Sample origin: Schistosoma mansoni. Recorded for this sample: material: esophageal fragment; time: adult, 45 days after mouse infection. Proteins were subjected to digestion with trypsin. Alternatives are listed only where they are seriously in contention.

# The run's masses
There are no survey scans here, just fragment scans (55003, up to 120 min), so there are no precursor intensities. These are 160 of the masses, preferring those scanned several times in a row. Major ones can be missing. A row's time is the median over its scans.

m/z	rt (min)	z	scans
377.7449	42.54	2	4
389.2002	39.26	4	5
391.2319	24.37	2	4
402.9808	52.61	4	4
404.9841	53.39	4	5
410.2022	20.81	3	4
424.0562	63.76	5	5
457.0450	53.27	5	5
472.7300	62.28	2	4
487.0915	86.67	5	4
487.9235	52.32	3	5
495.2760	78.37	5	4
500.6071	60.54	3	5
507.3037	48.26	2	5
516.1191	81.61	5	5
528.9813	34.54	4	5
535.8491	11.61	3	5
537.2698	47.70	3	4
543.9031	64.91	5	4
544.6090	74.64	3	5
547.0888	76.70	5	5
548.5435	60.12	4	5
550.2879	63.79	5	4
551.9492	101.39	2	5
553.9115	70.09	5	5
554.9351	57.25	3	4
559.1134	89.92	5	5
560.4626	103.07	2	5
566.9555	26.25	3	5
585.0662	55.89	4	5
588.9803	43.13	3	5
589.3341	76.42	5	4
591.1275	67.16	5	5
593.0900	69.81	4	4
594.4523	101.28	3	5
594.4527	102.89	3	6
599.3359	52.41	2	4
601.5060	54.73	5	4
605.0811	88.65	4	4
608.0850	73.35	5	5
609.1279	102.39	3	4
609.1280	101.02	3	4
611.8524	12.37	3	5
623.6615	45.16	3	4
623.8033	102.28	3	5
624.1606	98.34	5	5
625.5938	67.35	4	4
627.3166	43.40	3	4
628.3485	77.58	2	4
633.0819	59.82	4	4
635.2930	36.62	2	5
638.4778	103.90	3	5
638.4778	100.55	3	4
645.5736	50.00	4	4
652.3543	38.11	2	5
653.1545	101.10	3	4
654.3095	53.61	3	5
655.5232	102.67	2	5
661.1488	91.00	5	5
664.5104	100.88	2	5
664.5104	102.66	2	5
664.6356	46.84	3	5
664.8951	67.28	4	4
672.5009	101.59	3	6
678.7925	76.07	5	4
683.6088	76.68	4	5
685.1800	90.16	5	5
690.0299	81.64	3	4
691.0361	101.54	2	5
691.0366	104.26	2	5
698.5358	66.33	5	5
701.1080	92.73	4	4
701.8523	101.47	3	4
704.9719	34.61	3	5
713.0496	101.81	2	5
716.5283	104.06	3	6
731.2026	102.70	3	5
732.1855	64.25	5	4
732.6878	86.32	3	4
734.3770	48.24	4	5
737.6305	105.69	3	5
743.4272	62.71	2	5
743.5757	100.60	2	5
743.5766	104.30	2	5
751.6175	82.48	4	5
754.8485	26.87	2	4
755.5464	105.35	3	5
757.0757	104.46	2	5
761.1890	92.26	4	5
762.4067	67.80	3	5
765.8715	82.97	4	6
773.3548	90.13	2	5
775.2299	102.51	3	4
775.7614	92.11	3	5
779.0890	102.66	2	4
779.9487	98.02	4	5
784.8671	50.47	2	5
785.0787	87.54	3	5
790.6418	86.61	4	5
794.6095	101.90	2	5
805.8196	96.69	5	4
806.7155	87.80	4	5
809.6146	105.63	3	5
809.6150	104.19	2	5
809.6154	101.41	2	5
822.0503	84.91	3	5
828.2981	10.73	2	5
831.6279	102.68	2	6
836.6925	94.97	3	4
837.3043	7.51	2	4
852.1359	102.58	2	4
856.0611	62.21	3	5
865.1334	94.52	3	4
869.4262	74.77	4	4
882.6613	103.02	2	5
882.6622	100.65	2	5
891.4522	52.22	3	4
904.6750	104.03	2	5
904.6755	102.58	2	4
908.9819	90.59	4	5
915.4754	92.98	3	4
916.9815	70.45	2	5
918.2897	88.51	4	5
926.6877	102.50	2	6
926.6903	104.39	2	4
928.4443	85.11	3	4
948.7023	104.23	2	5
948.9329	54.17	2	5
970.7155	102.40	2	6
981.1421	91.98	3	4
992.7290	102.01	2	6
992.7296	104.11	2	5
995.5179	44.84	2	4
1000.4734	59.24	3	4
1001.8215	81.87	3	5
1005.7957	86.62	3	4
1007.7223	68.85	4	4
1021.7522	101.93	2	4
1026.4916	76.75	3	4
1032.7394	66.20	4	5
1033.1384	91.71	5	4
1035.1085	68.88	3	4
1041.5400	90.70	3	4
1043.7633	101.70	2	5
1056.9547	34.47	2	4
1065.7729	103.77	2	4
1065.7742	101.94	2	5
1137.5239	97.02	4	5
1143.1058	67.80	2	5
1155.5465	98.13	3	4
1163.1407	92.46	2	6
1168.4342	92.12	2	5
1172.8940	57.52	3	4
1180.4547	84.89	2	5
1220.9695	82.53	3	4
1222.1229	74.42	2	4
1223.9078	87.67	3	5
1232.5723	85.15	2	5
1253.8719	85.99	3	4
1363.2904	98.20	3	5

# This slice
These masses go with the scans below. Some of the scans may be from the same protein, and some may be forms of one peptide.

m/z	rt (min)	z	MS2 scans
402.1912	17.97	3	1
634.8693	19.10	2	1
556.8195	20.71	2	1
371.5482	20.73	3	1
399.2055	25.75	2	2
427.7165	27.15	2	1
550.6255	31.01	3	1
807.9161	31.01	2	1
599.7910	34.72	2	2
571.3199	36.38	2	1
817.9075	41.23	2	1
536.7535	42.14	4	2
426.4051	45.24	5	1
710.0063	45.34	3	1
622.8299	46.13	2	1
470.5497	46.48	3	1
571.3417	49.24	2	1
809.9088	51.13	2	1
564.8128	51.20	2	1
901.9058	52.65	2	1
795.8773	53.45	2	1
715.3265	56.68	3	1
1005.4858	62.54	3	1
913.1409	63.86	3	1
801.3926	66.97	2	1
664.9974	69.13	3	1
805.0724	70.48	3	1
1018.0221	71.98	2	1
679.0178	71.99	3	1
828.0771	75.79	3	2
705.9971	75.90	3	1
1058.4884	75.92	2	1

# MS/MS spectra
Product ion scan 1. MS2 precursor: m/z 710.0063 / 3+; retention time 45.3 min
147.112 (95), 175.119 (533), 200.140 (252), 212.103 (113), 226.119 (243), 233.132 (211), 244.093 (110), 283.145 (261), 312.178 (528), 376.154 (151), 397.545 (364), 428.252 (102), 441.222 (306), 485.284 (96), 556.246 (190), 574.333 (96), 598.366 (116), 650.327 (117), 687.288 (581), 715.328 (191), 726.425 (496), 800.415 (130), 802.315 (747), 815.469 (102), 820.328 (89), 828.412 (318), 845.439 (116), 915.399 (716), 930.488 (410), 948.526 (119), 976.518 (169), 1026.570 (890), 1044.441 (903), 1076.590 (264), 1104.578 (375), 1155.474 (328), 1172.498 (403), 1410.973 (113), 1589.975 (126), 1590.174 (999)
Ranking: {"KDDLNELKQELDMDEHR": "99%"}
Source protein: Sodium/potassium-transporting ATPase subunit alpha (A0A3Q0KLP2)
What each peak is: y8 (1044.441), y6 (802.315), y7 (915.399), y5 (687.288), y1 (175.119), y2 (312.178), y9 (1172.498), y9-NH3 (1155.474), b7 (828.412), y3 (441.222), b2-H2O (226.119), b6 (715.328), y4 (556.246), a7 (800.415), int NE (244.093)
Another precursor seems to contribute: RSQLIQYSQPNQINLTAR [z=3] - b4 (485.284), y5 (574.333), b5 (598.366), b6 (726.425), y7 (815.469), b8 (976.518), y9 (1026.570), b9 (1104.578)

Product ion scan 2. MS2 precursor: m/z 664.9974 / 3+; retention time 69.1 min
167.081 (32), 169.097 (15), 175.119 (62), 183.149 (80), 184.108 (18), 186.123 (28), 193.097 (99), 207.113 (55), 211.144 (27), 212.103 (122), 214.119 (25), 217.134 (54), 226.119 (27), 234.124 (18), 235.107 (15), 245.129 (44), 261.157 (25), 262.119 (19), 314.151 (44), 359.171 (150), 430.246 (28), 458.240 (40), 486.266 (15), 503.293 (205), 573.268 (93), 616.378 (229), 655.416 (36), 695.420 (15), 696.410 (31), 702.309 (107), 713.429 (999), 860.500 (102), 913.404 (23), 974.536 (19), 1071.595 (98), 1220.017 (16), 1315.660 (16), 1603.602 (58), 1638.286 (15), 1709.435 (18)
Ranking: {"GYPFNVDEPNFPLTNLR": "99%"}
Source protein: Sodium/potassium-transporting ATPase subunit alpha (A0A3Q0KLP2)
What each peak is: y6 (713.429), y5 (616.378), y4 (503.293), int PFN (359.171), int PN (212.103), int PFNVDE (702.309), y7 (860.500), a2 (193.097), y9 (1071.595), int PFNVD (573.268), int PL-CO (183.149), y1 (175.119), int PF-CO (217.134), int PF (245.129), int PFNV (458.240), y6-NH3 (696.410), int NV-CO (186.123), int PL (211.144), int NV (214.119), y8 (974.536), int FN (262.119), int FN-CO (234.124), int PN-CO (184.108), y11 (1315.660), y4-NH3 (486.266), y6-H2O (695.420)

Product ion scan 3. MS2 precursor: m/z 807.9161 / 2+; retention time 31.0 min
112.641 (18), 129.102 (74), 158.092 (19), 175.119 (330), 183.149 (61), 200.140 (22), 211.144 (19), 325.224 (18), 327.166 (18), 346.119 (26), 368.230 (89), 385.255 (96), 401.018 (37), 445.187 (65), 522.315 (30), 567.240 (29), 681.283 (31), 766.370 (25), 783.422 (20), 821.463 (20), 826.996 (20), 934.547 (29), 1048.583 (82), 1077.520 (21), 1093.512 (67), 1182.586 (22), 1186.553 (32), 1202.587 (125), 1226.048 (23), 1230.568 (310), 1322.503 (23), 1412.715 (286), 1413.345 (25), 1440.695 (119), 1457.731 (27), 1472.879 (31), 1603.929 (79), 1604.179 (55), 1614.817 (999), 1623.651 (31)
Ranking: {"ATTAAENLPTTHPIR + a sodium ion in place of a proton (+21.982 Da) (site open)": "40%"}
Source protein: 14-3-3 protein homolog 1 (Q26540), if the peptide is right
What each peak is: prec (1614.817), y1 (175.119), b12 (1230.568), y3 (385.255), y3-NH3 (368.230), y9 (1048.583), b11 (1093.512), b7 (681.283), y4 (522.315), b6 (567.240), y8 (934.547), y10-NH3 (1182.586), y7 (821.463), y1-NH3 (158.092), b4-H2O (327.166)

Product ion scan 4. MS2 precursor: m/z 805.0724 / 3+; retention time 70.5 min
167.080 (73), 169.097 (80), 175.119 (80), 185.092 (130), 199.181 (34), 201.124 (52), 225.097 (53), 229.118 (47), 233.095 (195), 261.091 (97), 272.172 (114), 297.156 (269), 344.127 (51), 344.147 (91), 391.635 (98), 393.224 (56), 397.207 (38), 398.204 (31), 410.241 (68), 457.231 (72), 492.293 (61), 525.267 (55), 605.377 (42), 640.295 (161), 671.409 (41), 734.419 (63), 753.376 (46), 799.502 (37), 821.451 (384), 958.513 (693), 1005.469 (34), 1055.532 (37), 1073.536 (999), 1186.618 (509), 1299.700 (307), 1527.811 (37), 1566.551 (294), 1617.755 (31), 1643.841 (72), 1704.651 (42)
Ranking: {"EMTPAQIDDILLN[Deamidated]HSEIVFAR": "99%"}
Source protein: Sodium/potassium-transporting ATPase subunit alpha (A0A3Q0KLP2)
What each peak is: y9 (1073.536), y8 (958.513), y10 (1186.618), y7 (821.451), y11 (1299.700), int PAQ (297.156), a2 (233.095), int PAQIDD (640.295), b2 (261.091), int IDD (344.147), y1 (175.119), int PA (169.097), int IDDI (457.231), int PAQI (410.241), y6 (734.419), y4 (492.293), y3 (393.224), int PAQID (525.267), int HS (225.097), int ID-CO (201.124), b3-H2O (344.127), int ID (229.118), y5 (605.377), y13 (1527.811), y9-H2O (1055.532), int TPAQ (398.204)

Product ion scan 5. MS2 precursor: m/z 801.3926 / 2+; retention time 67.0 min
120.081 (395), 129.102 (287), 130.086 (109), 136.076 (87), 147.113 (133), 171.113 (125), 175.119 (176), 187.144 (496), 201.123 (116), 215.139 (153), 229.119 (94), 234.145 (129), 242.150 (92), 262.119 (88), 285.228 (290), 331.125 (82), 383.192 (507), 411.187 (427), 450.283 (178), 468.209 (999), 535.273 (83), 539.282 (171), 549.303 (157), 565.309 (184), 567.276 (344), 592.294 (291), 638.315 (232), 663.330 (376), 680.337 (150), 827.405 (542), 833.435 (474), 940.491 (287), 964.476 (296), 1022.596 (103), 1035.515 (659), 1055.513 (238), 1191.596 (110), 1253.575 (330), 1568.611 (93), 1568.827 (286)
Ranking: {"[Gln->pyro-Glu]-QADIGVAMGIAGSDVSK": "99%"}
Source protein: Sodium/potassium-transporting ATPase subunit alpha (A0A3Q0KLP2)
What each peak is: b5 (468.209), y11 (1035.515), a4 (383.192), y9 (833.435), b4 (411.187), y7 (663.330), b6 (567.276), y10 (964.476), y6 (592.294), y1-H2O (129.102), b7 (638.315), a6 (539.282), y1 (147.113), y2 (234.145), int IG (171.113), int DI-CO (201.123), y13 (1191.596), y1-NH3 (130.086), int DI (229.119), int GIA (242.150), y5 (535.273), int AGSD (331.125)

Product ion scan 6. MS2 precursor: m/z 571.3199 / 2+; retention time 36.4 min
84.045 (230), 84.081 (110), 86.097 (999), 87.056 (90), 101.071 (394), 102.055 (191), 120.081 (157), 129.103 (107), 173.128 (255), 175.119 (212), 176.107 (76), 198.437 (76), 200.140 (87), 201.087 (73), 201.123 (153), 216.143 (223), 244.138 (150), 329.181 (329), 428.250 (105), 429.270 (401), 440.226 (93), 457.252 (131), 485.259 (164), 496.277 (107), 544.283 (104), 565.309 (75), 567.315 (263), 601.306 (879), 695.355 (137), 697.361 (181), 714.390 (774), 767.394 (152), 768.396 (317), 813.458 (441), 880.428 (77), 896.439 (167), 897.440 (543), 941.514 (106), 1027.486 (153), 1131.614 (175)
Ranking: {"SLQVLGSPQGR": "99%"}
Source protein: Putative sperm nuclear basic protein PL-I isoform PLIb (A0A3Q0KTJ0)
What each peak is: L/I immonium (86.097), y6 (601.306), y7 (714.390), y8 (813.458), Q immonium (101.071), b3 (329.181), a2 (173.128), Q-NH3 immonium (84.045), y1 (175.119), y7-NH3 (697.361), b2 (201.123), y4 (457.252), y9 (941.514), b4 (428.250), y5 (544.283), y4-NH3 (440.226)

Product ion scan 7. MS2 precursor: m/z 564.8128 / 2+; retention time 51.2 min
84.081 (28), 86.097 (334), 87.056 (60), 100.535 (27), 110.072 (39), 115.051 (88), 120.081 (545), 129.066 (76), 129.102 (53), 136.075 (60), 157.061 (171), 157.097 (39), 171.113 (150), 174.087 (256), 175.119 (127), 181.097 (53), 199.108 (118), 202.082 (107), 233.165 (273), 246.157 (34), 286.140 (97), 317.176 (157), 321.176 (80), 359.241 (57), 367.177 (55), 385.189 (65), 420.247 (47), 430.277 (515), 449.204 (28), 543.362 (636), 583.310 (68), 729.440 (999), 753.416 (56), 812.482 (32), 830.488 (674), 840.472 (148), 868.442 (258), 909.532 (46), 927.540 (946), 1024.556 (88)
Ranking: {"NSPTWIALAR": "99%"}
Source protein: Sodium/potassium-transporting ATPase subunit alpha (A0A3Q0KLP2)
What each peak is: y6 (729.440), y8 (927.540), y7 (830.488), y5 (543.362), y4 (430.277), L/I immonium (86.097), a2 (174.087), int PT-CO (171.113), y1 (175.119), int PT (199.108), b2 (202.082), int SPT (286.140), int PTW (385.189), a1 (87.056), y3 (359.241), int PTW-H2O (367.177), int PT-H2O (181.097), y8-H2O (909.532), y2 (246.157), y7-H2O (812.482)
Another precursor seems to contribute: FLDGIYVSSK [z=2] - y3 (321.176), y4 (420.247), y5 (583.310), y7 (753.416), y8 (868.442)

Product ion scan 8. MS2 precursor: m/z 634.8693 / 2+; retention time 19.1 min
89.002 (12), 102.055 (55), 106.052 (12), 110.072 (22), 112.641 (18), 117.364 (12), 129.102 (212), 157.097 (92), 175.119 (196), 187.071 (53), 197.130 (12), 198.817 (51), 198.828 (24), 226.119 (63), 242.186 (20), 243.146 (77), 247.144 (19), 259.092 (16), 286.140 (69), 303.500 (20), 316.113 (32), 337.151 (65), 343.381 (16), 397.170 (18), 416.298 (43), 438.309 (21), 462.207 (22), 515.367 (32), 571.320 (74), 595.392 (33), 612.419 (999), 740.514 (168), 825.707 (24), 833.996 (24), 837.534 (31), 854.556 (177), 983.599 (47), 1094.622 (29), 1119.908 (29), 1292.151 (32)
Ranking: {"VGEENKPVLKR": "99%"}
Source protein: Sodium/potassium-transporting ATPase subunit alpha (A0A3Q0KLP2)
What each peak is: y5 (612.419), a2 (129.102), y1 (175.119), y7 (854.556), y6 (740.514), b2 (157.097), int NK (243.146), b3 (286.140), E immonium (102.055), int GE (187.071), y8 (983.599), y3 (416.298), y5-NH3 (595.392), y4 (515.367), int GEE (316.113), y7-NH3 (837.534), b10 (1094.622), int KPVL (438.309), int LK (242.186), b4-H2O (397.170), int EE (259.092), int PV (197.130)

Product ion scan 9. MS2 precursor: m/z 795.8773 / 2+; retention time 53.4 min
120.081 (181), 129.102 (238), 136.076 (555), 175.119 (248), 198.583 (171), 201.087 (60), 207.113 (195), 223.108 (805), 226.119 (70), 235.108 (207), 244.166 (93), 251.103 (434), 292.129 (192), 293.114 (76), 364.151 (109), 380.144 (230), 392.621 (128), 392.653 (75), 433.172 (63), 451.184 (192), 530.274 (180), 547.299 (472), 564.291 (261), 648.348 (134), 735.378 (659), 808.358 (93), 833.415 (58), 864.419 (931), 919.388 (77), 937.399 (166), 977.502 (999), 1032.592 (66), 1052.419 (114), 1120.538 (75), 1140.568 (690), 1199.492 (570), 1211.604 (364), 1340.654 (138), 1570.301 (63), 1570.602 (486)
Ranking: {"SYEAYLESTPQFR": "99%"}
Source protein: S1 motif domain-containing protein (G4LYW7)
What each peak is: y8 (977.502), y7 (864.419), a2 (223.108), y9 (1140.568), y6 (735.378), Y immonium (136.076), y4 (547.299), b2 (251.103), y10 (1211.604), y1 (175.119), b3 (380.144), b4 (451.184), F immonium (120.081), y4-NH3 (530.274), y11 (1340.654), y5 (648.348), int YEA (364.151), int YE (293.114), int PQ (226.119), b4-H2O (433.172), int EA (201.087)
Another precursor seems to contribute: AYGVFDEEDGNAFR [z=2] - b2 (235.108), b3 (292.129), y5 (564.291), y7 (808.358), y8 (937.399), y10 (1199.492)

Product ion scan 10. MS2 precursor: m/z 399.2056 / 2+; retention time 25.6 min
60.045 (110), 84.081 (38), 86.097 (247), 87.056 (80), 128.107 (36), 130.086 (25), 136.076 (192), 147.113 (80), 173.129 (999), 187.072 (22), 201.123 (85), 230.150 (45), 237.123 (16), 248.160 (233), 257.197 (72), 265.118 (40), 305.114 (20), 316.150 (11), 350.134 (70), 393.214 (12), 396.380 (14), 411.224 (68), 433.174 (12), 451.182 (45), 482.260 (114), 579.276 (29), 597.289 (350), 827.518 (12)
Ranking: {"SLDAYTK": "99%"}
Source protein: 14-3-3 protein homolog 1 (Q26540)
What each peak is: a2 (173.129), y5 (597.289), L/I immonium (86.097), y2 (248.160), Y immonium (136.076), y4 (482.260), a1 (60.045), b2 (201.123), y1 (147.113), int DAY (350.134), y3 (411.224), y2-H2O (230.150), int DAYT (451.182), int YT (265.118), K-NH3 immonium (84.081), y5-H2O (579.276), y1-NH3 (130.086), int DA (187.072), int YT-CO (237.123), y3-H2O (393.214), b3 (316.150)

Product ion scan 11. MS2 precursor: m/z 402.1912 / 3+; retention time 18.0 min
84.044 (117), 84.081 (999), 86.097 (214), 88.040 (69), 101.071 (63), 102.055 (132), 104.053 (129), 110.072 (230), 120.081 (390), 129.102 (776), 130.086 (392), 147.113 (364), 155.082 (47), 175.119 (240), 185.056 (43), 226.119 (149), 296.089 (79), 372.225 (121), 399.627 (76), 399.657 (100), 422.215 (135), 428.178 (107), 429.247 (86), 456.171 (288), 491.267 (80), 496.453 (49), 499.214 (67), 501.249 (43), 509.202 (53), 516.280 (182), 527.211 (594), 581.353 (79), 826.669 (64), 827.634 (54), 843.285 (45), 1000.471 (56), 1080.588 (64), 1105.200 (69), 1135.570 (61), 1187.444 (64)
Ranking: {"TSHESFSGPQK": "90%"}
Source protein: Uncharacterized protein (A0A3Q0KV06)
What each peak is: K-NH3 immonium (84.081), y1-H2O (129.102), y1-NH3 (130.086), F immonium (120.081), y1 (147.113), H immonium (110.072), y5 (516.280), E immonium (102.055), y3 (372.225), E-H2O immonium (84.044), y4 (429.247), Q immonium (101.071)

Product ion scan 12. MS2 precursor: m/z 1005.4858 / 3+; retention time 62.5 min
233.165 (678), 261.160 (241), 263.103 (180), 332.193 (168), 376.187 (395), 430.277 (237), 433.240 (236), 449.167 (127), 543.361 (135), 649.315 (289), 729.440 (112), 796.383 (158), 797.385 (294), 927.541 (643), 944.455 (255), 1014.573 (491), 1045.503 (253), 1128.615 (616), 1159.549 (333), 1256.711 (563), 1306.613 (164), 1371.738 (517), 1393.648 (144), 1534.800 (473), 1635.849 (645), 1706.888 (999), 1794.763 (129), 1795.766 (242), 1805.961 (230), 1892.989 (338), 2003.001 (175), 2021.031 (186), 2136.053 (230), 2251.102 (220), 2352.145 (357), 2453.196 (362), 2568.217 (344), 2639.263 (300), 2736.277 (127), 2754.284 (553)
Compared with scan 7, this peptide measures about 1885.82 Da heavier. Recurring here: scan 7's y4, y5, y6 and y8.
Ranking: {"IFDADTTDDQSVATYDKNSPTWIALAR": "99%"}
Source protein: Sodium/potassium-transporting ATPase subunit alpha (A0A3Q0KLP2)
What each peak is: y15 (1706.888), a2 (233.165), y14 (1635.849), y8 (927.541), y10 (1128.615), y11 (1256.711), y25 (2754.284), y12 (1371.738), y9 (1014.573), y13 (1534.800), b3 (376.187), y22 (2453.196), y21 (2352.145), y23 (2568.217), y17 (1892.989), y24 (2639.263), b2 (261.160), y4 (430.277), y16 (1805.961), y20 (2251.102), y18 (2021.031), int FD (263.103), y5 (543.361), int FDAD (449.167), y25-H2O (2736.277), y6 (729.440)

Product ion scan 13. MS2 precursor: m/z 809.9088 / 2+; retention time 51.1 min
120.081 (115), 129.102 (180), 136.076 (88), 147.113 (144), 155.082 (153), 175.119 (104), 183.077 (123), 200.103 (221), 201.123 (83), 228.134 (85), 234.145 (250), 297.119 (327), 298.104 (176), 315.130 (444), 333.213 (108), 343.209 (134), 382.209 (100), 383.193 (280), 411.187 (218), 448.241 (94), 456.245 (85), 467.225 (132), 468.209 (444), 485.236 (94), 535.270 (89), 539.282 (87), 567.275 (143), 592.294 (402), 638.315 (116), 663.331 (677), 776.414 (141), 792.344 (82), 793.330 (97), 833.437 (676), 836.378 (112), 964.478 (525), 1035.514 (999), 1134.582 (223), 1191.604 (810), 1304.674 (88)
Against scan 5, this peptide measures about 17.03 Da heavier. Shared peaks include scan 5's y2, y5, y6, y7, y9, y10, y11 and y13. Moved by the same mass: scan 5's b5 to 485.236.
Ranking: {"QADIGVAMGIAGSDVSK": "99%"}
Source protein: Sodium/potassium-transporting ATPase subunit alpha (A0A3Q0KLP2)
What each peak is: y11 (1035.514), y13 (1191.604), y7 (663.331), y9 (833.437), y10 (964.478), b5-NH3 (468.209), b3 (315.130), y6 (592.294), b3-H2O (297.119), y2 (234.145), y12 (1134.582), b2 (200.103), b4-NH3 (411.187), y1-H2O (129.102), b3-NH3 (298.104), y1 (147.113), b6-NH3 (567.275), y8 (776.414), b5-H2O (467.225), b2-NH3 (183.077), b7-NH3 (638.315), y3 (333.213), y4 (448.241), b5 (485.236), y5 (535.270), int GVA (228.134)

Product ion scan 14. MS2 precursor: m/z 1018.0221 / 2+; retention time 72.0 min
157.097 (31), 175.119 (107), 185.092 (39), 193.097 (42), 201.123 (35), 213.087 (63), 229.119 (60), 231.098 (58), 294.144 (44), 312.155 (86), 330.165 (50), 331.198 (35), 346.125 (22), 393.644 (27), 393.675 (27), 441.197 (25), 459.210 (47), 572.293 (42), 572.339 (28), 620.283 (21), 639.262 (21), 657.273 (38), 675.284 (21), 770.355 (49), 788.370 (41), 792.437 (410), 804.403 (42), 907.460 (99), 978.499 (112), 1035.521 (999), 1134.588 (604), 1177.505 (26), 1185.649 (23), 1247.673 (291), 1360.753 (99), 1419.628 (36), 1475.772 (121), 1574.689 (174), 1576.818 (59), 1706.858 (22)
Ranking: {"ETVETDLLVGADGFNSLVR": "99%"}
Source protein: Ubiquinone biosynthesis monooxygenase COQ6, mitochondrial (A0A5K4ERT2)
What each peak is: y10 (1035.521), y11 (1134.588), y7 (792.437), y12 (1247.673), y14 (1475.772), y9 (978.499), y1 (175.119), y8 (907.460), y13 (1360.753), b3-H2O (312.155), b2-H2O (213.087), int VE (229.119), y15 (1576.818), b2 (231.098), b3 (330.165), b7-H2O (770.355), b4 (459.210), b7 (788.370), b6-H2O (657.273), int TV (201.123), int VG (157.097), b4-H2O (441.197), int ETD (346.125), b6 (675.284)

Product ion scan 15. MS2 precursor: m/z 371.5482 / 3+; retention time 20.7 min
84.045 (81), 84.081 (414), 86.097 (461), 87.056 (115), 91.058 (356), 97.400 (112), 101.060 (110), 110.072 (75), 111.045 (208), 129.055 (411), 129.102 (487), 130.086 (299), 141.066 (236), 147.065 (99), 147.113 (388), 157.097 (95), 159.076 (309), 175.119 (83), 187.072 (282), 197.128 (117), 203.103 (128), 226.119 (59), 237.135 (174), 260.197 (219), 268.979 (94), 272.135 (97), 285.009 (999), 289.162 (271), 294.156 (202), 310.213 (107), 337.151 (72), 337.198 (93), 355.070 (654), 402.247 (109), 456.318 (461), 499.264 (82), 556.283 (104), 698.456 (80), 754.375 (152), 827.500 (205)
Relative to scan 8, this peptide measures about 156.10 Da lighter. Shared peaks include that scan's b2. Moved by the same mass: scan 8's y3 to 260.197 (y2 here), y5 to 456.318 (y4 here), y7 to 698.456 (y6 here), y8 to 827.500 (y7 here).
Ranking: {"VGEENKPVLK": "99%"}
Source protein: Sodium/potassium-transporting ATPase subunit alpha (A0A3Q0KLP2)
What each peak is: a2 (129.102), L/I immonium (86.097), y4 (456.318), K-NH3 immonium (84.081), y1 (147.113), y1-NH3 (130.086), y2 (260.197), y7 (827.500), b7 (754.375), N immonium (87.056), int PVL (310.213), b2 (157.097), E-H2O immonium (84.045), y6 (698.456)

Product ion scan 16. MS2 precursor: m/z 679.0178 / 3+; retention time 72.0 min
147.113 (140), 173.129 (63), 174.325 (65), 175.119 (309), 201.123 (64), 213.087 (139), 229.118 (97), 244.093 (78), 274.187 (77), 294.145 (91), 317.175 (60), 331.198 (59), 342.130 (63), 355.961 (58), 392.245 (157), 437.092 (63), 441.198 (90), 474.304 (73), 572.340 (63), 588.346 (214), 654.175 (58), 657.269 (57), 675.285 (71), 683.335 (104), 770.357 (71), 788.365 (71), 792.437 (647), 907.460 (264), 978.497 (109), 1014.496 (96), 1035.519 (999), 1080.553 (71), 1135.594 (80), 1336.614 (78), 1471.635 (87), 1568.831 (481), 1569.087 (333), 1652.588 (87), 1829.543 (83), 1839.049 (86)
The same neutral mass as scan 14, at another charge and at about the same time. The peaks in common include scan 14's b6, b7, y1, y7, y8, y9 and y10.
Ranking: {"ETVETDLLVGADGFNSLVR": "98%"}
Source protein: Ubiquinone biosynthesis monooxygenase COQ6, mitochondrial (A0A5K4ERT2)
What each peak is: y10 (1035.519), y7 (792.437), y1 (175.119), y8 (907.460), y5 (588.346), b2-H2O (213.087), y9 (978.497), int VE (229.118), b4-H2O (441.198), int GAD (244.093), y2 (274.187), y4 (474.304), b6 (675.285), b7-H2O (770.357), b7 (788.365), int TV (201.123), int TV-CO (173.129), b6-H2O (657.269)

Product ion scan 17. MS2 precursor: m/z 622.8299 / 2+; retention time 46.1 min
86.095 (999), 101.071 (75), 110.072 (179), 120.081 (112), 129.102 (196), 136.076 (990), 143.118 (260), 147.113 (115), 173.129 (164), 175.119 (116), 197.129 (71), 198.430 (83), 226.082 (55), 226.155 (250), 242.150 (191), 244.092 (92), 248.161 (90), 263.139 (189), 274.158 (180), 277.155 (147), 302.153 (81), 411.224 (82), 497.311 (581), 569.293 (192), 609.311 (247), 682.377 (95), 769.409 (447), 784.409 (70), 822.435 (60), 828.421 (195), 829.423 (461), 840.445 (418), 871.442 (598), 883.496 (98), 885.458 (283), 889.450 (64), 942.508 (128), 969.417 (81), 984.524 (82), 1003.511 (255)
Ranking: {"GALYASIGTYTK": "99%"}
Source protein: S1 motif domain-containing protein (G4LYW7)
What each peak is: L/I immonium (86.095), Y immonium (136.076), y7 (769.409), y8 (840.445), y9 (1003.511), y1-H2O (129.102), y5 (569.293), b3 (242.150), int LY (277.155), y1 (147.113), y6 (682.377), y2 (248.161), y3 (411.224), a2 (101.071), y8-H2O (822.435)

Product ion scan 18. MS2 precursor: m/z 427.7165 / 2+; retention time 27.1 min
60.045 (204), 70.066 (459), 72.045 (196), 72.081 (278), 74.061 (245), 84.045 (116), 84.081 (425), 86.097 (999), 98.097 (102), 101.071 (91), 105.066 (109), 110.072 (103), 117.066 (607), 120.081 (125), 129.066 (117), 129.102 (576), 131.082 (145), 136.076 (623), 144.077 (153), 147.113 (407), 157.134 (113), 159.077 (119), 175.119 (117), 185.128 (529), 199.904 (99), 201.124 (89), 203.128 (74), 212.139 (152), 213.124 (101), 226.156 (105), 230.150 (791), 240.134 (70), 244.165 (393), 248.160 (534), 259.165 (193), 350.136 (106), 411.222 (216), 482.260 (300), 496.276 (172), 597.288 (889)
Relative to scan 10, this peptide measures about 57.02 Da heavier. Shared peaks include scan 10's y1, y2, y3, y4 and y5.
Ranking: {"[Carbamidomethyl]-SLDAYTK": "75%"}
Source protein: 14-3-3 protein homolog 1 (Q26540), if the peptide is right
What each peak is: L/I immonium (86.097), y5 (597.288), a2 (230.150), Y immonium (136.076), a1 (117.066), y1-H2O (129.102), y2 (248.160), K-NH3 immonium (84.081), y1 (147.113), y4 (482.260), T immonium (74.061), y3 (411.222), S immonium (60.045), int DAY (350.136), b2-H2O (240.134)

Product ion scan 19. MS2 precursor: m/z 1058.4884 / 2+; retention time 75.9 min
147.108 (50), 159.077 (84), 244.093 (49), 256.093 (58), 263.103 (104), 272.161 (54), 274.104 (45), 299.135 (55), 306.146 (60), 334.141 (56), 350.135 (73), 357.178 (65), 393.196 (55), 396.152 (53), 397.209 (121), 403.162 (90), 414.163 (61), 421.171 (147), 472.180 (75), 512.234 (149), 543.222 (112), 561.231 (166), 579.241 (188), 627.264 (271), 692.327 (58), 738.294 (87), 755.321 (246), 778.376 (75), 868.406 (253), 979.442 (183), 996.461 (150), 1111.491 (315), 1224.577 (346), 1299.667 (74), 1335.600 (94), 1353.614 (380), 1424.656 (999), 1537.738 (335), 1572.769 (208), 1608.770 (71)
Ranking: {"SAFDSAIAELDQLQDDSYK": "99%"}
Source protein: 14-3-3 protein homolog 1 (Q26540)
What each peak is: y12 (1424.656), y11 (1353.614), y10 (1224.577), y13 (1537.738), y9 (1111.491), y5 (627.264), y7 (868.406), y6 (755.321), b6 (579.241), b6-H2O (561.231), y8 (996.461), y4 (512.234), b4 (421.171), y3 (397.209), int FD (263.103), y11-H2O (1335.600), b4-H2O (403.162), y6-NH3 (738.294), b2 (159.077), int FDS (350.135), y14 (1608.770), int LDQ (357.178), b3 (306.146), b7 (692.327), int DSA-H2O (256.093), int AFD (334.141), int SAI (272.161), int DQ (244.093), int DSA (274.104)

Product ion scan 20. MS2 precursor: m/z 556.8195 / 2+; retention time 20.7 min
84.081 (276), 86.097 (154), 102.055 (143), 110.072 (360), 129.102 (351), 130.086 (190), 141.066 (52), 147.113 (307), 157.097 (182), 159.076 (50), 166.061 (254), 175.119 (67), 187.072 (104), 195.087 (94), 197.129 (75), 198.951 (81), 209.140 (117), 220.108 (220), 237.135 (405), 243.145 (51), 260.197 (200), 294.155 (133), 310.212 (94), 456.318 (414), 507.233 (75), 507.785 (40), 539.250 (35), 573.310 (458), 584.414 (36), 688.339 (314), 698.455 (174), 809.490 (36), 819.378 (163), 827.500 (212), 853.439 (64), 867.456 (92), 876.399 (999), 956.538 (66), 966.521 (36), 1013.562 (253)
The same neutral mass as scan 15, in a different charge state and at about the same time. Recurring here: that scan's b2, y1, y2, y4, y6 and y7.
Ranking: {"VGEENKPVLK": "99%"}
Source protein: Sodium/potassium-transporting ATPase subunit alpha (A0A3Q0KLP2)
What each peak is: y4 (456.318), a2 (129.102), y1 (147.113), K-NH3 immonium (84.081), y9 (1013.562), y7 (827.500), y2 (260.197), y1-NH3 (130.086), b2 (157.097), y6 (698.455), L/I immonium (86.097), E immonium (102.055), int PVL (310.212), y8 (956.538), b8 (853.439), b9 (966.521), y5 (584.414), y7-H2O (809.490)

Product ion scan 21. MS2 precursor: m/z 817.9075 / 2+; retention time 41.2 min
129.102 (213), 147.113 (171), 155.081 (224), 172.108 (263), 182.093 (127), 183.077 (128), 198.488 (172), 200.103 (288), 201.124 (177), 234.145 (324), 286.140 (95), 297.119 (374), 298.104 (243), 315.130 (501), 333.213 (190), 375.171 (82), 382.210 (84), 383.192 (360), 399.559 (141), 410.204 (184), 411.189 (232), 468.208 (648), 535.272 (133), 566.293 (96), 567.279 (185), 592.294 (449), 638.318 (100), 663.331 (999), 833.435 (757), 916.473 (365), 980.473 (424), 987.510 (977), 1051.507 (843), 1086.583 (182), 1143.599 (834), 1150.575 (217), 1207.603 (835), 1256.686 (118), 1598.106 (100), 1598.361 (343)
Relative to scan 13, the neutral mass is about 16.00 Da heavier. Shared peaks include scan 13's b3, y1, y2, y3, y5, y6, y7 and y9. Shifted by that mass: that scan's y10 to 980.473, y11 to 1051.507, y12 to 1150.575, y13 to 1207.603.
Ranking: {"QADIGVAM[Oxidation]GIAGSDVSK": "99%"}
Source protein: Sodium/potassium-transporting ATPase subunit alpha (A0A3Q0KLP2)
What each peak is: y7 (663.331), y11-CH4SO (987.510), y11 (1051.507), y13 (1207.603), y13-CH4SO (1143.599), y9 (833.435), b5-NH3 (468.208), b3 (315.130), y6 (592.294), y10 (980.473), b3-H2O (297.119), y10-CH4SO (916.473), y2 (234.145), b2 (200.103), a2 (172.108), b3-NH3 (298.104), b4-NH3 (411.189), y12 (1150.575), y1-H2O (129.102), y3 (333.213), b6-NH3 (567.279), b4-H2O (410.204), y12-CH4SO (1086.583), y1 (147.113), y5 (535.272), b2-NH3 (183.077), b2-H2O (182.093), y14-CH4SO (1256.686), b7-NH3 (638.318), b6-H2O (566.293), int DIG (286.140), int GVAM[Oxidation] (375.171)

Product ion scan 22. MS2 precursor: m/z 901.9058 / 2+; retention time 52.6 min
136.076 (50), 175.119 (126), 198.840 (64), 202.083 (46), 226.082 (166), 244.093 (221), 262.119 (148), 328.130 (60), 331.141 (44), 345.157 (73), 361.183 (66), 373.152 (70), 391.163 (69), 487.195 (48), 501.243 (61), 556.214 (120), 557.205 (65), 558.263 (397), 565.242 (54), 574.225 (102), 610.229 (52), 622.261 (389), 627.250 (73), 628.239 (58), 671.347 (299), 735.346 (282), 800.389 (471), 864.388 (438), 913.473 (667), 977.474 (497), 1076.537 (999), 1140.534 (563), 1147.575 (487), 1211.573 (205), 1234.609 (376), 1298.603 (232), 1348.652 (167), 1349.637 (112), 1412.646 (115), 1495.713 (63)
Ranking: {"ENFNSAYLELGGM[Oxidation]GER": "99%"}
Source protein: Sodium/potassium-transporting ATPase subunit alpha (A0A3Q0KLP2)
What each peak is: y10-CH4SO (1076.537), y9-CH4SO (913.473), y10 (1140.534), y9 (977.474), y11-CH4SO (1147.575), y8-CH4SO (800.389), y8 (864.388), y6-CH4SO (558.263), y6 (622.261), y12-CH4SO (1234.609), y7-CH4SO (671.347), y7 (735.346), y12 (1298.603), b2 (244.093), y11 (1211.573), y13-CH4SO (1348.652), b2-H2O (226.082), int NF (262.119), y1 (175.119), y13 (1412.646), b5-H2O (574.225), b3-H2O (373.152), b3 (391.163), y3 (361.183), y14-CH4SO (1495.713), y5-CH4SO (501.243), y5 (565.242), Y immonium (136.076), b4-H2O (487.195), int NS (202.083)

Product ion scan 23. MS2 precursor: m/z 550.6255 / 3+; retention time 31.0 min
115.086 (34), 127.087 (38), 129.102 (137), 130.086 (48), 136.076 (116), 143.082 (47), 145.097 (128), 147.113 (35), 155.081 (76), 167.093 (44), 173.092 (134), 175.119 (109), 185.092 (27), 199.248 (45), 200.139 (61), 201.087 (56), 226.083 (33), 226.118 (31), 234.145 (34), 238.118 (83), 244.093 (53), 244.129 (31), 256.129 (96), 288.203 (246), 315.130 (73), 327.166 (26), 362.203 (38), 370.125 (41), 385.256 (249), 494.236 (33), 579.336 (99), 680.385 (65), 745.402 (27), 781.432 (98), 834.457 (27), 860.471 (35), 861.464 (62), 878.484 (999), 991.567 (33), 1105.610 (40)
Ranking: {"ATTAAENLPTTH[Carbamidomethyl]PIR": "90%"}
Source protein: 14-3-3 protein homolog 1 (Q26540)
What each peak is: y7 (878.484), y3 (385.256), y2 (288.203), b2 (173.092), a2 (145.097), y1 (175.119), y4 (579.336), y6 (781.432), b3-H2O (256.129), b2-H2O (155.081), int AEN (315.130), y5 (680.385), y7-NH3 (861.464), int AE (201.087), int EN (244.093), int AA (143.082), y9 (1105.610), y7-H2O (860.471), int AA-CO (115.086), int EN-H2O (226.083), int PTTH[Carbamidomethyl] (494.236), y8 (991.567), int TAA-H2O (226.118), int TAA (244.129), b4-H2O (327.166)

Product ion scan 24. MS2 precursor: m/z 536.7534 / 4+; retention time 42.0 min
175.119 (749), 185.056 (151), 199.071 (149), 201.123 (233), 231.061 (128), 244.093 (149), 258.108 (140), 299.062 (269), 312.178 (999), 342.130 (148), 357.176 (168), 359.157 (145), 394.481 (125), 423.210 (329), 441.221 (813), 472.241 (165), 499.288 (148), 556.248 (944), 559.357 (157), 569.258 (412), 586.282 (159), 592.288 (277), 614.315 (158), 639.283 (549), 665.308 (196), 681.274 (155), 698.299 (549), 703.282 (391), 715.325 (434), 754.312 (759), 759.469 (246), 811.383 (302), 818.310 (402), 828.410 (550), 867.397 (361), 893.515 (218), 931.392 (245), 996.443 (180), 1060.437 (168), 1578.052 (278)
Relative to scan 1, the neutral mass is about 15.99 Da heavier. The peaks in common include scan 1's b6, b7, y1, y2, y3 and y4. Moved by the same mass: that scan's y5 to 703.282, y6 to 818.310, y7 to 931.392, y8 to 1060.437.
Ranking: {"KDDLNELKQELDM[Oxidation]DEHR": "99%"}
Source protein: Sodium/potassium-transporting ATPase subunit alpha (A0A3Q0KLP2)
What each peak is: y2 (312.178), y4 (556.248), y3 (441.221), y6-CH4SO (754.312), y1 (175.119), b7 (828.410), y5-CH4SO (639.283), b6-NH3 (698.299), b6 (715.325), b5-NH3 (569.258), y6 (818.310), y5 (703.282), y7-CH4SO (867.397), y3-H2O (423.210), b7-NH3 (811.383), y7 (931.392), y8-CH4SO (996.443), int LNE (357.176), y8 (1060.437), b4 (472.241), b5 (586.282), int NE (244.093), b3-NH3 (342.130), int ELKQ (499.288), b3 (359.157), int QE (258.108), int DD (231.061)

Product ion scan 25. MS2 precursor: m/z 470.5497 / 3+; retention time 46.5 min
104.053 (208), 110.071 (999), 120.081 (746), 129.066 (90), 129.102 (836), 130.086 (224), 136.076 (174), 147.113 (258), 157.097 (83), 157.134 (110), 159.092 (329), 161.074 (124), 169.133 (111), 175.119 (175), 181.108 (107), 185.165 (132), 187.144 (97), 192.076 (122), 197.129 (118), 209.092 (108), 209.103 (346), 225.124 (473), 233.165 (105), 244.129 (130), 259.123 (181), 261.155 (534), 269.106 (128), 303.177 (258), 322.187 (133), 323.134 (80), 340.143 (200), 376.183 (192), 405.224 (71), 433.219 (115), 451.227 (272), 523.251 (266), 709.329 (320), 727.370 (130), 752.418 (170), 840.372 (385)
Ranking: {"M[Oxidation]TIAHMWFDNK": "95%"}
Source protein: Sodium/potassium-transporting ATPase subunit alpha (A0A3Q0KLP2)
What each peak is: H immonium (110.071), y1-H2O (129.102), F immonium (120.081), y2 (261.155), y6 (840.372), int AH (209.103), W immonium (159.092), y5 (709.329), y4 (523.251), y1 (147.113), y1-NH3 (130.086), M immonium (104.053), int AHM (340.143), y3 (376.183), int IAH (322.187), y2-NH3 (244.129), int HM (269.106), int AH-CO (181.108)

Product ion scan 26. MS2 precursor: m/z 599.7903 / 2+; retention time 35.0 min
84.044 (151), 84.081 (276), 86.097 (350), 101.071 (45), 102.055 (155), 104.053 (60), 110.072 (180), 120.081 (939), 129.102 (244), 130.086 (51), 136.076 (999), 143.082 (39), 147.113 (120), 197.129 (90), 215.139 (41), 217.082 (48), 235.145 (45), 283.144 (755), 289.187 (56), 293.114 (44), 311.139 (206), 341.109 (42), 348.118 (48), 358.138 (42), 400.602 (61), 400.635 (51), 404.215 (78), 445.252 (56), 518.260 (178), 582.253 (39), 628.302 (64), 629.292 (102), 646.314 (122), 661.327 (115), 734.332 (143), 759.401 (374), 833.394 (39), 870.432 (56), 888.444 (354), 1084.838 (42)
Ranking: {"FYEIQNDAAK": "99%"}
Source protein: 14-3-3 protein homolog 1 (Q26540)
What each peak is: Y immonium (136.076), F immonium (120.081), a2 (283.144), y7 (759.401), y8 (888.444), L/I immonium (86.097), K-NH3 immonium (84.081), y1-H2O (129.102), b2 (311.139), y5 (518.260), E immonium (102.055), E-H2O immonium (84.044), y6 (646.314), y1 (147.113), y6-NH3 (629.292), y4 (404.215), y6-H2O (628.302), y3 (289.187), y8-H2O (870.432), y1-NH3 (130.086), Q immonium (101.071), int YE (293.114), int QND (358.138), int AA (143.082)

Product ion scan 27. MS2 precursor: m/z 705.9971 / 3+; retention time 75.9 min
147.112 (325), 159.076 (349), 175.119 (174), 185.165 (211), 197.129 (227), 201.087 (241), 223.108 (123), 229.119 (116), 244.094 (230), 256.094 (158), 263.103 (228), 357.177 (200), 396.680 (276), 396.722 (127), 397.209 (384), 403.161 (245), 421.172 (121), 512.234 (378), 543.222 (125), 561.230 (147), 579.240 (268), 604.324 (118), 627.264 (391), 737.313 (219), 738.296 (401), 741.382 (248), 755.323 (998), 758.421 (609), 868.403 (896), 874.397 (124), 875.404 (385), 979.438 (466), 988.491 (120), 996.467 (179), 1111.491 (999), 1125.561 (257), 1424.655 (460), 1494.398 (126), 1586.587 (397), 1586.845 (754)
The same neutral mass as scan 19, at another charge and at about the same time. The peaks in common include that scan's y3, y4, y5, y6, y7, y8, y9 and y12.
Ranking: {"SAFDSAIAELDQLQDDSYK": "99%"}
Source protein: 14-3-3 protein homolog 1 (Q26540)
What each peak is: y9 (1111.491), y6 (755.323), y7 (868.403), y12 (1424.655), y6-NH3 (738.296), y5 (627.264), y3 (397.209), y4 (512.234), b2 (159.076), y1 (147.112), b6 (579.240), b4-H2O (403.161), int AE (201.087), int DQ (244.094), int FD (263.103), y6-H2O (737.313), int LDQ (357.177), y8 (996.467), b6-H2O (561.230), b9-H2O (874.397), b4 (421.172), int LD (229.119)

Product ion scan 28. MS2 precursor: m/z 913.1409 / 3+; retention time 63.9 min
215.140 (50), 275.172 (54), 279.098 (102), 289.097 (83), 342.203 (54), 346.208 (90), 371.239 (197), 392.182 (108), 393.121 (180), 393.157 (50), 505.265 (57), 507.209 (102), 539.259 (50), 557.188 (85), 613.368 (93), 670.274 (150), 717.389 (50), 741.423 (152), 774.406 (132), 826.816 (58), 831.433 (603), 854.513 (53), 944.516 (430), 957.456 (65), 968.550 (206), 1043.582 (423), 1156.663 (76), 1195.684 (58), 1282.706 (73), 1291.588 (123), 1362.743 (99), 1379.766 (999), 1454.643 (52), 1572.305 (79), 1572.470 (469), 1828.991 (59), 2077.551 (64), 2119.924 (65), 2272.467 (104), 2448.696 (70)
Ranking: {"LTSDAQNNIC[Carbamidomethyl]QLPSNLNIQLEPVR": "90%"}
Source protein: Large ribosomal subunit protein mL50 (A0A3Q0KBG4)
What each peak is: y12 (1379.766), y8 (968.550), y3 (371.239), y6 (741.423), y12-NH3 (1362.743), y5 (613.368), y11 (1282.706), b9 (957.456), y10 (1195.684), y7 (854.513), b2 (215.140)

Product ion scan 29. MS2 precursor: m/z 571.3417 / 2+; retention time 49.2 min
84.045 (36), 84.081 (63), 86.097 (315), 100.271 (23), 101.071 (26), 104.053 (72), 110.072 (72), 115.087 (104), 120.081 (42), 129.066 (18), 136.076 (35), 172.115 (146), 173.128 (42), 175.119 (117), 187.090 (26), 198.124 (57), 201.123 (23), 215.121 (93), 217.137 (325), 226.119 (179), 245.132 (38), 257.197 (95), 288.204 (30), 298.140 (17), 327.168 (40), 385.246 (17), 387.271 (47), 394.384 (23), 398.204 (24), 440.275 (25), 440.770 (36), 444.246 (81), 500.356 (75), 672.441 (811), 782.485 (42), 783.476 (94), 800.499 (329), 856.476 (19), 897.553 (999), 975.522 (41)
Ranking: {"MIPQTALVIR": "99%"}
Source protein: Sodium/potassium-transporting ATPase subunit alpha (A0A3Q0KLP2)
What each peak is: y8 (897.553), y6 (672.441), y7 (800.499), a2 (217.137), L/I immonium (86.097), int PQ (226.119), y1 (175.119), y7-NH3 (783.476), y4 (500.356), M immonium (104.053), int PQ-CO (198.124), y3 (387.271), y7-H2O (782.485), int PQT (327.168), b2 (245.132), y8-NH3++ (440.770), Q-NH3 immonium (84.045), y2 (288.204), Q immonium (101.071), y8-H2O++ (440.275), int PQTA (398.204), int TALV (385.246)

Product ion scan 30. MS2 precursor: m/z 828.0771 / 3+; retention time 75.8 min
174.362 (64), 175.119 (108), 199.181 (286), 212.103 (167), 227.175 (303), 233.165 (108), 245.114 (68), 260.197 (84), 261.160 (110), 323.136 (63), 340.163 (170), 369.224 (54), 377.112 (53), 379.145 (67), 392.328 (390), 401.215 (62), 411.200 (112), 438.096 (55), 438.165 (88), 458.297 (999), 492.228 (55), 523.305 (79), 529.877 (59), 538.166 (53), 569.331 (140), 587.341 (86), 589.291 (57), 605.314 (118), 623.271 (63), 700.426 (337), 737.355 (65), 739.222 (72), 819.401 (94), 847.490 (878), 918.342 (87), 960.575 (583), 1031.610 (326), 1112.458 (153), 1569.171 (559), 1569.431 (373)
Ranking: {"LLFC[Carbamidomethyl]AMTC[Carbamidomethyl]DPNQALFIEPTIK": "99%"}
Source protein: Niemann-pick C1 (NPC1) (A0A3Q0KEP8)
What each peak is: y4 (458.297), y7 (847.490), y8 (960.575), y6 (700.426), y9 (1031.610), b2 (227.175), a2 (199.181), int PNQ (340.163), int PN (212.103), b9 (1112.458), y5-H2O (569.331), b5 (605.314), int PNQA (411.200), int LF (261.160), int LF-CO (233.165), y5 (587.341), y2 (260.197), int FC[Carbamidomethyl]A (379.145), int LFC[Carbamidomethyl]A (492.228), int TC[Carbamidomethyl]D (377.112)

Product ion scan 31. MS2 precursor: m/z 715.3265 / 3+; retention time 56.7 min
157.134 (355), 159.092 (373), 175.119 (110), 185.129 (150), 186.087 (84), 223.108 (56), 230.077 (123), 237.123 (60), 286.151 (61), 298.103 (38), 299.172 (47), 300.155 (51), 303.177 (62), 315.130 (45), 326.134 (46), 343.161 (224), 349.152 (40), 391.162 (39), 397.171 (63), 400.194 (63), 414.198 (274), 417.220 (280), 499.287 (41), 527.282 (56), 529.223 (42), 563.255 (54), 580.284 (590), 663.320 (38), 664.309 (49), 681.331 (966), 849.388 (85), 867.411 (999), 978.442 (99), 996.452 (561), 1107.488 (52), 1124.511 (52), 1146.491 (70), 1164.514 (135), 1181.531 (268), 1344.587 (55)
Ranking: {"AINDLADSYGQEWTYNQR": "99%"}
Source protein: Sodium/potassium-transporting ATPase subunit alpha (A0A3Q0KLP2)
What each peak is: y6 (867.411), y5 (681.331), y4 (580.284), y7 (996.452), W immonium (159.092), a2 (157.134), y3 (417.220), b4 (414.198), y9 (1181.531), int IND (343.161), b2 (185.129), y9-NH3 (1164.514), int ND (230.077), y1 (175.119), y7-H2O (978.442), int GQ (186.087), b4-NH3 (397.171), y3-NH3 (400.194), y2 (303.177), y2-NH3 (286.151), b5 (527.282), y10 (1344.587), y4-NH3 (563.255), y8 (1124.511), y8-NH3 (1107.488), int DLA (300.155), y5-NH3 (664.309), b3 (299.172), int GQE (315.130), a5 (499.287), int YGQ (349.152), y5-H2O (663.320)

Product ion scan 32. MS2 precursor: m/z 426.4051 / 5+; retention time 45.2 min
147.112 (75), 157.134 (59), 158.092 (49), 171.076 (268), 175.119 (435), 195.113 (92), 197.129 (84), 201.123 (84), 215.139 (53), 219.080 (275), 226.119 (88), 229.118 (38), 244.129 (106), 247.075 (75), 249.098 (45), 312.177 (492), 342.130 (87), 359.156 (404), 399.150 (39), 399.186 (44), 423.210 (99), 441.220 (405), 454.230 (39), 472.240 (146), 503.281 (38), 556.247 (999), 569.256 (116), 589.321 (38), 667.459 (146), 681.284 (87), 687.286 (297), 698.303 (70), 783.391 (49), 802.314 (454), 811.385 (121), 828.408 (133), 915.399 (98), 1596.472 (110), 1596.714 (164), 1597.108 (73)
Same neutral mass as scan 1, at another charge and at about the same time. Shared peaks include that scan's b7, y1, y2, y3, y4, y5, y6 and y7.
Ranking: {"KDDLNELKQELDMDEHR": "99%"}
Source protein: Sodium/potassium-transporting ATPase subunit alpha (A0A3Q0KLP2)
What each peak is: y4 (556.247), y2 (312.177), y6 (802.314), y1 (175.119), y3 (441.220), b3 (359.156), y5 (687.286), int DM-CO (219.080), b3-H2O++ (171.076), b4 (472.240), b7 (828.408), b7-NH3 (811.385), b5-NH3 (569.256), b2 (244.129), y3-H2O (423.210), y7 (915.399), b2-H2O (226.119), b3-NH3 (342.130), int DL-CO (201.123), int DM (247.075), b6-NH3 (698.303), y1-NH3 (158.092), b4-H2O (454.230), int DL (229.118)

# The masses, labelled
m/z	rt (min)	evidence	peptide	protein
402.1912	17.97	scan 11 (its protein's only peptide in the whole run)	TSHESFSGPQK	Uncharacterized protein (A0A3Q0KV06) (rests on one peptide)
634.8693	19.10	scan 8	VGEENKPVLKR	Sodium/potassium-transporting ATPase subunit alpha (A0A3Q0KLP2)
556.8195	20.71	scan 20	VGEENKPVLK	Sodium/potassium-transporting ATPase subunit alpha (A0A3Q0KLP2)
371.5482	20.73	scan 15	VGEENKPVLK	Sodium/potassium-transporting ATPase subunit alpha (A0A3Q0KLP2)
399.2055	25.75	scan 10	SLDAYTK	14-3-3 protein homolog 1 (Q26540)
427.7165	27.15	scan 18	[Carbamidomethyl]-SLDAYTK (uncertain)	14-3-3 protein homolog 1 (Q26540), if the peptide is right
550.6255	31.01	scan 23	ATTAAENLPTTH[Carbamidomethyl]PIR	14-3-3 protein homolog 1 (Q26540)
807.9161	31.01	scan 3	ATTAAENLPTTHPIR with a sodium ion in place of a proton (+21.982 Da); the site is not settled (only a guess)	14-3-3 protein homolog 1 (Q26540), if the peptide is right
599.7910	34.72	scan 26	FYEIQNDAAK	14-3-3 protein homolog 1 (Q26540)
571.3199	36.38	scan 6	SLQVLGSPQGR	Putative sperm nuclear basic protein PL-I isoform PLIb (A0A3Q0KTJ0)
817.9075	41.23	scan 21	QADIGVAM[Oxidation]GIAGSDVSK	Sodium/potassium-transporting ATPase subunit alpha (A0A3Q0KLP2)
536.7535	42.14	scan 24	KDDLNELKQELDM[Oxidation]DEHR	Sodium/potassium-transporting ATPase subunit alpha (A0A3Q0KLP2)
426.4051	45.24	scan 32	KDDLNELKQELDMDEHR	Sodium/potassium-transporting ATPase subunit alpha (A0A3Q0KLP2)
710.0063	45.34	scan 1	KDDLNELKQELDMDEHR	Sodium/potassium-transporting ATPase subunit alpha (A0A3Q0KLP2)
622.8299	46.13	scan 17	GALYASIGTYTK	S1 motif domain-containing protein (G4LYW7)
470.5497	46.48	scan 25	M[Oxidation]TIAHMWFDNK	Sodium/potassium-transporting ATPase subunit alpha (A0A3Q0KLP2)
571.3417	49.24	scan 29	MIPQTALVIR	Sodium/potassium-transporting ATPase subunit alpha (A0A3Q0KLP2)
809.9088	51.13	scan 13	QADIGVAMGIAGSDVSK	Sodium/potassium-transporting ATPase subunit alpha (A0A3Q0KLP2)
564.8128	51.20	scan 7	NSPTWIALAR	Sodium/potassium-transporting ATPase subunit alpha (A0A3Q0KLP2)
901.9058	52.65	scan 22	ENFNSAYLELGGM[Oxidation]GER	Sodium/potassium-transporting ATPase subunit alpha (A0A3Q0KLP2)
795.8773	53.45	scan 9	SYEAYLESTPQFR	S1 motif domain-containing protein (G4LYW7)
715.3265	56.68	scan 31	AINDLADSYGQEWTYNQR	Sodium/potassium-transporting ATPase subunit alpha (A0A3Q0KLP2)
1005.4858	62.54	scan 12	IFDADTTDDQSVATYDKNSPTWIALAR	Sodium/potassium-transporting ATPase subunit alpha (A0A3Q0KLP2)
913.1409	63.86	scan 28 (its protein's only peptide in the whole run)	LTSDAQNNIC[Carbamidomethyl]QLPSNLNIQLEPVR	Large ribosomal subunit protein mL50 (A0A3Q0KBG4) (rests on one peptide)
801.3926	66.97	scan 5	[Gln->pyro-Glu]-QADIGVAMGIAGSDVSK	Sodium/potassium-transporting ATPase subunit alpha (A0A3Q0KLP2)
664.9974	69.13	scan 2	GYPFNVDEPNFPLTNLR	Sodium/potassium-transporting ATPase subunit alpha (A0A3Q0KLP2)
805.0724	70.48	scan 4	EMTPAQIDDILLN[Deamidated]HSEIVFAR	Sodium/potassium-transporting ATPase subunit alpha (A0A3Q0KLP2)
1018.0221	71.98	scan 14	ETVETDLLVGADGFNSLVR	Ubiquinone biosynthesis monooxygenase COQ6, mitochondrial (A0A5K4ERT2)
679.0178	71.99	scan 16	ETVETDLLVGADGFNSLVR	Ubiquinone biosynthesis monooxygenase COQ6, mitochondrial (A0A5K4ERT2)
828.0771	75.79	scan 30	LLFC[Carbamidomethyl]AMTC[Carbamidomethyl]DPNQALFIEPTIK	Niemann-pick C1 (NPC1) (A0A3Q0KEP8)
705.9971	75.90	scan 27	SAFDSAIAELDQLQDDSYK	14-3-3 protein homolog 1 (Q26540)
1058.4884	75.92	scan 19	SAFDSAIAELDQLQDDSYK	14-3-3 protein homolog 1 (Q26540)

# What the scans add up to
- Scans 1, 2, 4, 5, 7, 8, 12, 13, 15, 20, 21, 22, 24, 25, 29, 31 and 32: 12 peptides of Sodium/potassium-transporting ATPase subunit alpha (A0A3Q0KLP2). These scans cover residues 25-41, 160-169, 382-419, 431-441, 531-546, 563-579, 667-687, 722-738 and 889-906 of its 1019 residues.
- Scans 9 and 17: 2 peptides of S1 motif domain-containing protein (G4LYW7). These scans cover residues 211-223 and 313-324 of its 968 residues.
- Scans 10, 19, 23, 26 and 27: 4 peptides of 14-3-3 protein homolog 1 (Q26540). These scans cover residues 156-177, 188-197 and 204-222 of its 252 residues. Scans 3 and 18 may belong here too.